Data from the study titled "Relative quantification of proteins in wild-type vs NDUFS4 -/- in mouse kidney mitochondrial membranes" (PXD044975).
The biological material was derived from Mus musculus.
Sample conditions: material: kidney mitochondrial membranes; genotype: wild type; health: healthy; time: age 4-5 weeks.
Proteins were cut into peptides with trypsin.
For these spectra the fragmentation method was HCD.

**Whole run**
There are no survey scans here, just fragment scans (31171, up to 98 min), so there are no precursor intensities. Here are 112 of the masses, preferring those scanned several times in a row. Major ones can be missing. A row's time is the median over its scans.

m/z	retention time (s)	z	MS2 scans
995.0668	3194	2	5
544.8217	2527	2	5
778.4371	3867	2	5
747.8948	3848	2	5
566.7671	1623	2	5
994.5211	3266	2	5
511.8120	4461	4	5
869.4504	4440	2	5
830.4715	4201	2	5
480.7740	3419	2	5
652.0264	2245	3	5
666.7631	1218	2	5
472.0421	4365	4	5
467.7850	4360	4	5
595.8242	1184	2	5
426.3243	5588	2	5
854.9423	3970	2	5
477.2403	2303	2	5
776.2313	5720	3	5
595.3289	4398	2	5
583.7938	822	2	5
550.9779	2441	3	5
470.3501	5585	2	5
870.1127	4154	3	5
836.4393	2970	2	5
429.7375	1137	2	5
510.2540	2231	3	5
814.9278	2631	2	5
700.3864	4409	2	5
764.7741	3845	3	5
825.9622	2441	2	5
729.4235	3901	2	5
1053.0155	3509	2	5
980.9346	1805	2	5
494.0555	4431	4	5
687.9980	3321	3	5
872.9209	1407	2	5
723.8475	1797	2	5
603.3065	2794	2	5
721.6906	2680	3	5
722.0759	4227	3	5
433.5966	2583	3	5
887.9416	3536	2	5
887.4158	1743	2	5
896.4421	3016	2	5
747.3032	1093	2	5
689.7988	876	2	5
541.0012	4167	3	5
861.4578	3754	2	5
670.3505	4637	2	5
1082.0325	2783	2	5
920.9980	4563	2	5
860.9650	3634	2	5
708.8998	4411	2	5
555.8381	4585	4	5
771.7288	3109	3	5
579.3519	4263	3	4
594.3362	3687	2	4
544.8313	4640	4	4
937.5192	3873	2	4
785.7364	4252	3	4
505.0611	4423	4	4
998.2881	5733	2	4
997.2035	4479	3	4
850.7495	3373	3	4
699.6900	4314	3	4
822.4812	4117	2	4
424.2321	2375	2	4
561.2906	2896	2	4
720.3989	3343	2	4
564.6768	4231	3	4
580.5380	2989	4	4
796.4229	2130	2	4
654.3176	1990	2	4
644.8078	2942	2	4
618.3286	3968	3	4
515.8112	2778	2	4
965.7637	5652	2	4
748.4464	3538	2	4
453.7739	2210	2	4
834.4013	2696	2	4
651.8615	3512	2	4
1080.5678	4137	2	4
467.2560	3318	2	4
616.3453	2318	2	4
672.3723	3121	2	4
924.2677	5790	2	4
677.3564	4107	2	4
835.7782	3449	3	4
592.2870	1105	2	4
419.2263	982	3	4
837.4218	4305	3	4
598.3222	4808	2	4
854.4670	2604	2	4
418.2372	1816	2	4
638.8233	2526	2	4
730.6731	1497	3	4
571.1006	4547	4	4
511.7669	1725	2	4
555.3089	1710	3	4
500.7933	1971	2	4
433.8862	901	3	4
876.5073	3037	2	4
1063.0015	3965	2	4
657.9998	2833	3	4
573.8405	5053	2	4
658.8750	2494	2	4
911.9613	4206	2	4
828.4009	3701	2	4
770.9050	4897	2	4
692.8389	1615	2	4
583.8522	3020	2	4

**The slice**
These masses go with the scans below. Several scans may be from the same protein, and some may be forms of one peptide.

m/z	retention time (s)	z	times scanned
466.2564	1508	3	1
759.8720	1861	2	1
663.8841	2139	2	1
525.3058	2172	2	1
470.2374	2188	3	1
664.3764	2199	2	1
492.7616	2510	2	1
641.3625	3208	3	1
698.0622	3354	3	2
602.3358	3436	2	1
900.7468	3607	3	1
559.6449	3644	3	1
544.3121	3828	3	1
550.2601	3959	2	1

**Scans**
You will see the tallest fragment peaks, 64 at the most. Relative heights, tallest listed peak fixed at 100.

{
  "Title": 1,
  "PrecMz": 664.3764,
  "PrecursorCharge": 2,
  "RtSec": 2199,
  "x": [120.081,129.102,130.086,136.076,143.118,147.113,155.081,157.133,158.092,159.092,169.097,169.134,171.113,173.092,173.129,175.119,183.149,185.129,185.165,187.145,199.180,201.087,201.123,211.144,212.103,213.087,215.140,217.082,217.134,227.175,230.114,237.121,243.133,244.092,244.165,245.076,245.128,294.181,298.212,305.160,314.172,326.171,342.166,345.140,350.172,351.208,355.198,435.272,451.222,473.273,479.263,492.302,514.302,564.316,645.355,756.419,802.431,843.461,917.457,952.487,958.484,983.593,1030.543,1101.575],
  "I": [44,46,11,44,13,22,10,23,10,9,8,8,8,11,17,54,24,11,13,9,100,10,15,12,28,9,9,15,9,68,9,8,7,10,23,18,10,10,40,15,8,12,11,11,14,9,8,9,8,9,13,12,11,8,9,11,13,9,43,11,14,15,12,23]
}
First choice: IIAIN[+0.9840]SELTQPK
ID confidence: 99%
Assignments: 129.10 [y(1)-H2O], 130.09 [y(1)-NH3], 147.11 [y(1)], 199.18 [a(2)], 227.18 [b(2)], 244.17 [y(2)], 298.21 [b(3)], 355.20 [y(3)-NH3], 473.27 [y(4)], 802.43 [y(7)], 917.46 [y(8)], 1030.54 [y(9)], 1101.58 [y(10)]

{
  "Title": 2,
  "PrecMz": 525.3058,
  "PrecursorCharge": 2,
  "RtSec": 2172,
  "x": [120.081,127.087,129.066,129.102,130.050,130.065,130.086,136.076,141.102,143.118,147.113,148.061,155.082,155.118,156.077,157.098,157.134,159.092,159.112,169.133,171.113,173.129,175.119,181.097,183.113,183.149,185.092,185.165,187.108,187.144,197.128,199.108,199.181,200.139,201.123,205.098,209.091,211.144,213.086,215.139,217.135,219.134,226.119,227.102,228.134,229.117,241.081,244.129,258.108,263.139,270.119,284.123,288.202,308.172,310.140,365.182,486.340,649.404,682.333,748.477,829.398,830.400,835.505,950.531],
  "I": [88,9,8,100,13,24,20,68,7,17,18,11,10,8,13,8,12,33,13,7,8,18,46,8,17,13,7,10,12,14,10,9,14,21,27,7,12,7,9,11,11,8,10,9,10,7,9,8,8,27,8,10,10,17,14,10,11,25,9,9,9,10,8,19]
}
First choice: VN[+0.9840]SVYVLVR
ID confidence: 99%
Assignments: 136.08 [immonium Y], 175.12 [y(1)], 187.11 [a(2)], 284.12 [b(3)-H2O], 486.34 [y(4)], 649.40 [y(5)], 748.48 [y(6)], 835.51 [y(7)], 950.53 [y(8)]

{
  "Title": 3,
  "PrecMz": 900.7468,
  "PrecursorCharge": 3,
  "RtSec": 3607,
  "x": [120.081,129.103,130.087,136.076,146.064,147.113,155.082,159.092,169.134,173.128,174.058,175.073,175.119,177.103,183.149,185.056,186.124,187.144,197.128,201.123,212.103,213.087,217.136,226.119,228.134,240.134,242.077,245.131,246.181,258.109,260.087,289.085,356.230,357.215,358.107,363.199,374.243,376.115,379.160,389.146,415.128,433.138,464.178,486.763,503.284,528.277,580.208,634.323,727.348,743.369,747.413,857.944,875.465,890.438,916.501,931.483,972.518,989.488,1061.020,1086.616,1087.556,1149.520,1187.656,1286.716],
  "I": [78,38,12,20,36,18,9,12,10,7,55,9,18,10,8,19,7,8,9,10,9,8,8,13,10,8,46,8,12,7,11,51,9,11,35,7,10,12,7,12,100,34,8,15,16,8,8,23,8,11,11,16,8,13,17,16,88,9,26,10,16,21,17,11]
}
First choice: [+42.0106]-MDSGFGSDFGGTGGGKLDPGAIMEQVK
ID confidence: 99%
Assignments: 120.08 [immonium F], 129.10 [y(1)-H2O], 130.09 [y(1)-NH3], 146.06 [a(1)], 147.11 [y(1)], 155.08 [int. PG], 174.06 [b(1)], 186.12 [int. GK], 213.09 [int. DP], 217.14 [int. IM-CO], 226.12 [int. PGA], 228.13 [int. QV], 242.08 [int. DSG-H2O], 245.13 [int. IM], 246.18 [y(2)], 258.11 [int. EQ], 260.09 [int. DSG], 289.09 [b(2)], 356.23 [y(3)-H2O], 357.22 [y(3)-NH3], 358.11 [b(3)-H2O], 374.24 [y(3)], 376.12 [b(3)], 389.15 [int. MEQ], 415.13 [b(4)-H2O], 433.14 [b(4)], 486.76 [y(9)^2+], 503.28 [y(4)], 580.21 [b(5)], 634.32 [y(5)], 747.41 [y(6)], 857.94 [y(18)^2+], 875.47 [y(8)], 931.48 [y(19)^2+], 972.52 [y(9)], 1061.02 [y(22)^2+]

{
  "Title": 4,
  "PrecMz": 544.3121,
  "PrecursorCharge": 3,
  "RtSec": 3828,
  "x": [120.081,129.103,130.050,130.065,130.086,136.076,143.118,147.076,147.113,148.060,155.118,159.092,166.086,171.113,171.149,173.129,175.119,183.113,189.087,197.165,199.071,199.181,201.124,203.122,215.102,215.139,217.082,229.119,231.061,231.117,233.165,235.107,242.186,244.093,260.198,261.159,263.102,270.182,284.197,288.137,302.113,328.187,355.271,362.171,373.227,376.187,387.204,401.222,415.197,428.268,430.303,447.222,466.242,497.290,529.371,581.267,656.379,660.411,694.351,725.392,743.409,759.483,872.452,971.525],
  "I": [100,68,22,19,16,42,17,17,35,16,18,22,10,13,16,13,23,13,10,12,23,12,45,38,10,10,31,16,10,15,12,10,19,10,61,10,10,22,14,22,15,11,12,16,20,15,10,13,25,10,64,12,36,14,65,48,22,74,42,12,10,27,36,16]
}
First choice: KLWDISEVMVGILK
ID confidence: 99%
Assignments: 129.10 [y(1)-H2O], 130.09 [y(1)-NH3], 147.11 [y(1)], 159.09 [immonium W], 242.19 [b(2)], 260.20 [y(2)], 270.18 [int. VGI], 284.20 [int. GIL], 288.14 [int. MVG], 355.27 [y(3)-H2O], 401.22 [int. MVGI], 415.20 [int. LWD], 428.27 [b(3)], 430.30 [y(4)], 529.37 [y(5)], 656.38 [b(5)], 660.41 [y(6)], 725.39 [b(6)-H2O], 743.41 [b(6)], 759.48 [y(7)], 872.45 [b(7)], 971.53 [b(8)]

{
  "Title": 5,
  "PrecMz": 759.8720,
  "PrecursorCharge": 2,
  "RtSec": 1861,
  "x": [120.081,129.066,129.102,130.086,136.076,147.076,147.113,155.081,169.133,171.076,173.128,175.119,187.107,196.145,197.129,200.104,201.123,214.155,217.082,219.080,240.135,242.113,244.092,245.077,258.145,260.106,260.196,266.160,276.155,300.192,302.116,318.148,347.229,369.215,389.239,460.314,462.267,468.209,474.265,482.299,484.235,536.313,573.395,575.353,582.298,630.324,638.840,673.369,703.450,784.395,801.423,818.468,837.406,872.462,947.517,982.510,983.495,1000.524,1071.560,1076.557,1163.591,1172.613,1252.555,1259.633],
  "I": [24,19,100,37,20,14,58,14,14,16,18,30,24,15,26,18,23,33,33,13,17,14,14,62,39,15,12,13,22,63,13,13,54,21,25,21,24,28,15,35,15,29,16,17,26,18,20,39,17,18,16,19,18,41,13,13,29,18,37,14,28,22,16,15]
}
First choice: AGMSTAQAQHFLEK
ID confidence: 99%
Assignments: 120.08 [immonium F], 129.07 [b(2)], 129.10 [y(1)-H2O], 130.09 [y(1)-NH3], 147.11 [y(1)], 258.15 [y(2)-H2O], 260.11 [b(3)], 276.16 [y(2)], 389.24 [y(3)], 536.31 [y(4)], 630.32 [y(11)^2+], 673.37 [y(5)], 784.40 [y(6)-NH3], 801.42 [y(6)], 872.46 [y(7)], 982.51 [y(8)-H2O], 983.50 [y(8)-NH3], 1000.52 [y(8)], 1071.56 [y(9)], 1172.61 [y(10)], 1259.63 [y(11)]

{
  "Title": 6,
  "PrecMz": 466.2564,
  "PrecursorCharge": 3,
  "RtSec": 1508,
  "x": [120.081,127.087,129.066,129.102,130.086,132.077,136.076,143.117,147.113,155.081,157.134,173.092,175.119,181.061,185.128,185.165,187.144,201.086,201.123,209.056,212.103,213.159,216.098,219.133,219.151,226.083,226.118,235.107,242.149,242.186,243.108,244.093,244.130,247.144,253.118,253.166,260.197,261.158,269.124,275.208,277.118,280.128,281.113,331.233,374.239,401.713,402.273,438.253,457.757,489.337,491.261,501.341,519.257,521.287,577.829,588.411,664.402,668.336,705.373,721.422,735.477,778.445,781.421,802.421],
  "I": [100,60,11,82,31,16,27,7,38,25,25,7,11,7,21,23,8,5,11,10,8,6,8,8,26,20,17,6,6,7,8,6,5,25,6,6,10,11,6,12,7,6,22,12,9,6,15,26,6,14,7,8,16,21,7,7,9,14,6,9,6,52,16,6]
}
First choice: NQLLRPDADLNK
ID confidence: 90%
Assignments: 129.10 [y(1)-H2O], 130.09 [y(1)-NH3], 147.11 [y(1)], 226.08 [b(2)-NH3], 243.11 [b(2)], 244.13 [y(2)-NH3], 261.16 [y(2)], 374.24 [y(3)], 521.29 [y(9)^2+], 577.83 [y(10)^2+]

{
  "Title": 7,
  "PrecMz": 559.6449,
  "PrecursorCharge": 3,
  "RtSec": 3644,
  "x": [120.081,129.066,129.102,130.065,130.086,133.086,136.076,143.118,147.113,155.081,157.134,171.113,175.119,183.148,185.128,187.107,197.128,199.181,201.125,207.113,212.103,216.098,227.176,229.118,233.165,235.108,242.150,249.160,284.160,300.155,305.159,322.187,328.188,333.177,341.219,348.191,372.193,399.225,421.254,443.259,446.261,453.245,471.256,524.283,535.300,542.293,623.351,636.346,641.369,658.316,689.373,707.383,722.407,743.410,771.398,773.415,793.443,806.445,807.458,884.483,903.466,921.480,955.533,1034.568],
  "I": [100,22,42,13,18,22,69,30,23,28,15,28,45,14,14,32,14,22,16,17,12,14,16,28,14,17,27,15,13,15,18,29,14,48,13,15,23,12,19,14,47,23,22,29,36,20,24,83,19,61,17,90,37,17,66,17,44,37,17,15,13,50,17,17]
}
First choice: GSDRLELLAYLLGEK
ID confidence: 99%
Assignments: 129.10 [y(1)-H2O], 130.09 [y(1)-NH3], 136.08 [immonium Y], 147.11 [y(1)], 300.16 [int. LGE], 333.18 [y(3)], 348.19 [int. LAY], 446.26 [y(4)], 658.32 [b(6)], 722.41 [y(6)], 743.41 [a(7)], 771.40 [b(7)], 793.44 [y(7)], 884.48 [b(8)]

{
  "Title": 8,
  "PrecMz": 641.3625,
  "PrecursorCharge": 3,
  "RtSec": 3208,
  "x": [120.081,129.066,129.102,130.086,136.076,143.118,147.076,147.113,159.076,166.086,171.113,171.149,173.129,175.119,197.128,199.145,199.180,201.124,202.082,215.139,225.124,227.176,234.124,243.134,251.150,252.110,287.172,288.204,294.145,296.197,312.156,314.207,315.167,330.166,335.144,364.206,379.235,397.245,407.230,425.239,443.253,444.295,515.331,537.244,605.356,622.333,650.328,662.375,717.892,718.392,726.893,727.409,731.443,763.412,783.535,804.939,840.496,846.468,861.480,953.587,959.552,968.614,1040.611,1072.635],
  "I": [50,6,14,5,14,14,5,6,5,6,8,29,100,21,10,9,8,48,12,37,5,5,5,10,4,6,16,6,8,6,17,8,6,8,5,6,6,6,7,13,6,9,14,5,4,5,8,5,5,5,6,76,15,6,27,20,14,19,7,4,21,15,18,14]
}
First choice: SLIGVEGGHLIDSSLGVLR
ID confidence: 99%
Assignments: 173.13 [a(2)], 175.12 [y(1)], 201.12 [b(2)], 252.11 [int. GGH], 288.20 [y(2)], 296.20 [b(3)-H2O], 314.21 [b(3)], 444.30 [y(4)], 605.36 [y(11)^2+], 662.38 [y(13)^2+], 717.89 [y(14)-H2O^2+], 718.39 [y(14)-H2O^2+ iso1], 726.89 [y(14)^2+], 731.44 [y(7)], 804.94 [y(16)^2+], 846.47 [y(8)], 861.48 [y(17)^2+], 959.55 [y(9)], 1072.64 [y(10)]

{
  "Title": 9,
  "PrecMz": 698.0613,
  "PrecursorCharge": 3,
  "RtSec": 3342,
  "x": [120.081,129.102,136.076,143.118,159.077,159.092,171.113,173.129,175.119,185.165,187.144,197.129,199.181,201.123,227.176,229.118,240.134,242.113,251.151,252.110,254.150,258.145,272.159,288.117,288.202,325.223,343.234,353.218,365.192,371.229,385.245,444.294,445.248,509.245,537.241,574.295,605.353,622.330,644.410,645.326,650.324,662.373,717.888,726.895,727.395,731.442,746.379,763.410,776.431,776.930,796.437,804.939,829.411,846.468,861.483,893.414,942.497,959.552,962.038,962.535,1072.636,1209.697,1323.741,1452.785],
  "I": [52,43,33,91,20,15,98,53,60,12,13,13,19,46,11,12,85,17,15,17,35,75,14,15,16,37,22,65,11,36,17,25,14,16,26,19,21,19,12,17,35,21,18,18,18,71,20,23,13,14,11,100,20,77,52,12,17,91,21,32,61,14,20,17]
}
Compared with scan 8, the neutral mass is about 170.10 Da heavier. Recurring here: that scan's y(8), y(9), y(10), y(11)^2+, y(13)^2+, y(14)^2+, y(16)^2+ and y(17)^2+. Moved by the same mass: that scan's b(2) to 371.23 (b(4) here).
First choice: VASLIGVEGGHLIDSSLGVLR
ID confidence: 99%
Assignments: 143.12 [a(2)], 159.08 [int. AS], 171.11 [b(2)], 173.13 [int. SL-CO], 175.12 [y(1)], 199.18 [int. LI-CO], 201.12 [int. SL], 227.18 [int. LI], 229.12 [int. VE], 240.13 [b(3)-H2O], 251.15 [int. HL], 252.11 [int. GGH], 254.15 [int. ASL-H2O], 258.15 [b(3)], 272.16 [int. ASL], 288.20 [y(2)], 343.23 [a(4)], 353.22 [b(4)-H2O], 365.19 [int. GGHL], 371.23 [b(4)], 385.25 [int. ASLI], 444.29 [y(4)], 605.35 [y(11)^2+], 644.41 [y(6)], 662.37 [y(13)^2+], 717.89 [y(14)-H2O^2+], 726.90 [y(14)^2+], 727.40 [y(14)^2+ iso1], 731.44 [y(7)], 776.43 [y(15)^2+], 776.93 [y(15)^2+ iso1], 804.94 [y(16)^2+], 846.47 [y(8)], 861.48 [y(17)^2+], 959.55 [y(9)], 1072.64 [y(10)], 1209.70 [y(11)], 1323.74 [y(13)], 1452.79 [y(14)]

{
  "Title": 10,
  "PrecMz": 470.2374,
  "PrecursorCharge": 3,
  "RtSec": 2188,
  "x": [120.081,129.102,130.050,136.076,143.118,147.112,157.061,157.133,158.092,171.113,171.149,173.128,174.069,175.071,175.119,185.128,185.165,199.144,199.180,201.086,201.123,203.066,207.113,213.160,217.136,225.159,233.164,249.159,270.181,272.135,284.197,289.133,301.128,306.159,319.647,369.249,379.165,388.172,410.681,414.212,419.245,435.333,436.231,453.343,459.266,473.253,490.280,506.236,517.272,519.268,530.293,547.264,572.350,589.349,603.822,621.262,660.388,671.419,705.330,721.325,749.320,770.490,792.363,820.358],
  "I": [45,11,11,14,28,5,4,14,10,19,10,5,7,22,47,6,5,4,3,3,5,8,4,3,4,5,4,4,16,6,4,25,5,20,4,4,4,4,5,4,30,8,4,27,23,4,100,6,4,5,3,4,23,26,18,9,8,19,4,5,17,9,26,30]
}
First choice: DSFRDQAVAIMR
ID confidence: 99%
Assignments: 120.08 [immonium F], 143.12 [int. AV-CO], 157.13 [int. AI-CO], 158.09 [y(1)-NH3], 171.11 [int. AV], 175.07 [a(2)], 175.12 [y(1)], 185.13 [int. AI], 203.07 [b(2)], 272.14 [int. RD], 284.20 [int. VAI], 289.13 [y(2)-NH3], 306.16 [y(2)], 410.68 [b(7)^2+], 419.25 [y(3)], 473.25 [y(4)-NH3], 490.28 [y(4)], 506.24 [b(4)], 530.29 [y(9)^2+], 547.26 [int. FRDQ], 589.35 [y(5)], 603.82 [y(10)^2+], 621.26 [b(5)], 660.39 [y(6)], 721.33 [a(6)], 749.32 [b(6)], 792.36 [a(7)], 820.36 [b(7)]

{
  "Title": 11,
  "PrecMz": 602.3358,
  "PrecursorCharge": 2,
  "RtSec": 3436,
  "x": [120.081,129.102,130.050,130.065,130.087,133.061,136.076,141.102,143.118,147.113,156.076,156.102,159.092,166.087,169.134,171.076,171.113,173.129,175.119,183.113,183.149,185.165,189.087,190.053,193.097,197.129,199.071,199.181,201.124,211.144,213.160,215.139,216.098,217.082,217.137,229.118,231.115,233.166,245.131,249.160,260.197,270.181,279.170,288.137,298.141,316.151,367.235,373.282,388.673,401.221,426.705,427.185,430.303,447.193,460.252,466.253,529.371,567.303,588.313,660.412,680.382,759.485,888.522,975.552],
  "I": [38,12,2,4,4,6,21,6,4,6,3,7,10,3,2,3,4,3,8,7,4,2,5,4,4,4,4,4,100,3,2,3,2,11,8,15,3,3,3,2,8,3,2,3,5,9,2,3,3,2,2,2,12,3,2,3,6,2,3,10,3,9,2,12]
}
Against scan 4, the neutral mass is about 427.26 Da lighter. Recurring here: that scan's y(1), y(2), y(4), y(5), y(6) and y(7). Moved by the same mass: scan 4's b(5) to 229.12 (b(2) here), b(6) to 316.15 (b(3) here).
First choice: DISEVMVGILK
ID confidence: 99%
Assignments: 129.10 [y(1)-H2O], 130.09 [y(1)-NH3], 143.12 [int. GI-CO], 147.11 [y(1)], 171.11 [int. GI], 189.09 [int. SE-CO], 199.07 [int. SE-H2O], 201.12 [a(2)], 217.08 [int. SE], 229.12 [b(2)], 231.12 [int. VM], 260.20 [y(2)], 270.18 [int. VGI], 288.14 [int. MVG], 298.14 [b(3)-H2O], 316.15 [b(3)], 373.28 [y(3)], 401.22 [int. MVGI], 427.19 [b(4)-H2O], 430.30 [y(4)], 447.19 [int. SEVM], 529.37 [y(5)], 660.41 [y(6)], 759.49 [y(7)], 888.52 [y(8)], 975.55 [y(9)]

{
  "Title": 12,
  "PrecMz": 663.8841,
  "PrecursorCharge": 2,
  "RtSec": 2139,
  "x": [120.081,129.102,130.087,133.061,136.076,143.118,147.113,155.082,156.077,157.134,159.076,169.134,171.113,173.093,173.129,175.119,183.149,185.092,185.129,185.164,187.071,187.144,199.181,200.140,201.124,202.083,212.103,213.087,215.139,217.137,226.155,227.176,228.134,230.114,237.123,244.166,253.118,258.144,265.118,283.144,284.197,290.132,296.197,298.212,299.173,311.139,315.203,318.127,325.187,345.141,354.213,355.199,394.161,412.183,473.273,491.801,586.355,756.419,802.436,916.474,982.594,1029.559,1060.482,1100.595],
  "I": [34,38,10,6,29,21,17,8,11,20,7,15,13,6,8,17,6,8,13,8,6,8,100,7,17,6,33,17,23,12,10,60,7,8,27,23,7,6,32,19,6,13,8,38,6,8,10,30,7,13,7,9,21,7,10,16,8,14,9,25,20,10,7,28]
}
Relative to scan 1, this peptide measures about 0.98 Da lighter. The peaks in common include scan 1's b(2), b(3), y(1), y(2), y(4) and y(7). Moved by the same mass: scan 1's y(8) to 916.47, y(9) to 1029.56, y(10) to 1100.60.
First choice: IIAINSELTQPK
ID confidence: 99%
Assignments: 129.10 [y(1)-H2O], 130.09 [y(1)-NH3], 147.11 [y(1)], 199.18 [a(2)], 226.16 [y(2)-H2O], 227.18 [b(2)], 244.17 [y(2)], 298.21 [b(3)], 299.17 [int. AIN], 354.21 [y(3)-H2O], 355.20 [y(3)-NH3], 473.27 [y(4)], 586.36 [y(5)], 802.44 [y(7)], 916.47 [y(8)], 1029.56 [y(9)], 1100.60 [y(10)]

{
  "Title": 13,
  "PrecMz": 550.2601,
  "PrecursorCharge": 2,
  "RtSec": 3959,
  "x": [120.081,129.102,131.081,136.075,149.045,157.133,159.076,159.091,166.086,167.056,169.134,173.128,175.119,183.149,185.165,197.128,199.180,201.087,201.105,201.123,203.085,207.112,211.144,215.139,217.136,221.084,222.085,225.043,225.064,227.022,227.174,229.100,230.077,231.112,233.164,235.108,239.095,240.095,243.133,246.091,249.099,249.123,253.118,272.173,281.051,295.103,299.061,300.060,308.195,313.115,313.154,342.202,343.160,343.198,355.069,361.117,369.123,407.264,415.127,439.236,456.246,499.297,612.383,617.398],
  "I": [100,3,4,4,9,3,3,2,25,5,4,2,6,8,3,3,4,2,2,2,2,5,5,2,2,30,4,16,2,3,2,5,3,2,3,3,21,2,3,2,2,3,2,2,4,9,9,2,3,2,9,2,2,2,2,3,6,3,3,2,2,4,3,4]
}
First choice: LLDNMAEFF
ID confidence: 50%
Assignments: 120.08 [immonium F], 166.09 [y(1)], 199.18 [a(2)], 227.17 [b(2)], 313.15 [y(2)], 342.20 [b(3)], 343.16 [int. LDN], 361.12 [int. DNM], 456.25 [b(4)]

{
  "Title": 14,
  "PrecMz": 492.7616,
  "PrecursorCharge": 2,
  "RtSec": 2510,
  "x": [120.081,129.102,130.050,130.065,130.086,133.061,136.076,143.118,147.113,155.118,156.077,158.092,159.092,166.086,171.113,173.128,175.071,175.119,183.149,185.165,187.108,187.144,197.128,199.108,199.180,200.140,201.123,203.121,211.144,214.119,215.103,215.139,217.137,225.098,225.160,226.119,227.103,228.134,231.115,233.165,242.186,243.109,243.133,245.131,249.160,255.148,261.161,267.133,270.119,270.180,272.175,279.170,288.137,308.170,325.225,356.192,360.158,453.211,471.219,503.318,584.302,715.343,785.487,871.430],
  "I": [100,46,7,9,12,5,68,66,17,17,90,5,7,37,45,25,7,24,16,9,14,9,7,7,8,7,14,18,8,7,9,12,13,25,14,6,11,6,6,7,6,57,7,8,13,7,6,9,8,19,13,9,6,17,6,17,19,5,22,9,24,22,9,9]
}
First choice: LGVMIDLSH
ID confidence: 99%
Assignments: 143.12 [a(2)], 156.08 [y(1)], 171.11 [b(2)], 225.10 [y(2)-H2O], 242.19 [a(3)], 243.11 [y(2)], 270.18 [b(3)], 288.14 [int. GVM], 356.19 [y(3)], 360.16 [int. MID], 453.21 [y(4)-H2O], 471.22 [y(4)], 584.30 [y(5)], 715.34 [y(6)], 871.43 [y(8)]

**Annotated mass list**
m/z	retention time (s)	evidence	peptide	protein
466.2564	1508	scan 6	NQLLRPDADLNK	Dpep1
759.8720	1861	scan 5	AGMSTAQAQHFLEK	Gstk1
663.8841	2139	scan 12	IIAINSELTQPK	Far1
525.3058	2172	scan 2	VN[+0.9840]SVYVLVR	Far1
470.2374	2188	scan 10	DSFRDQAVAIMR	Dpep1
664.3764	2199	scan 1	IIAIN[+0.9840]SELTQPK	Far1
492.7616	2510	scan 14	LGVMIDLSH	Dpep1
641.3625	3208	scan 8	SLIGVEGGHLIDSSLGVLR	Dpep1
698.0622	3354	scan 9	VASLIGVEGGHLIDSSLGVLR	Dpep1
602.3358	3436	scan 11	DISEVMVGILK	Rdh14
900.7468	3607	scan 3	[+42.0106]-MDSGFGSDFGGTGGGKLDPGAIMEQVK	Timm13
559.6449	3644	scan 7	GSDRLELLAYLLGEK	Gstk1
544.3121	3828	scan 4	KLWDISEVMVGILK	Rdh14
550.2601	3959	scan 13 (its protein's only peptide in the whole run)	LLDNMAEFF (uncertain)	Pex3, if the peptide is right (rests on one peptide)

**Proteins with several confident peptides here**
- Scans 1, 2 and 12: 2 peptides of Fatty acyl-CoA reductase 1 (Far1, Q922J9). These scans cover residues 37-45 and 79-90 of its 515 residues.
- Scans 4 and 11: 2 peptides of Retinol dehydrogenase 14 (Rdh14, Q9ERI6). These scans cover residues 321-334 of its 334 residues.
- Scans 5 and 7: 2 peptides of Glutathione S-transferase kappa 1 (Gstk1, Q9DCM2). These scans cover residues 145-158 and 199-213 of its 226 residues.
- Scans 6, 8, 9, 10 and 14: 5 peptides of Dipeptidase 1 (Dpep1, P31428). These scans cover residues 17-28, 49-60, 134-154 and 206-214 of its 410 residues.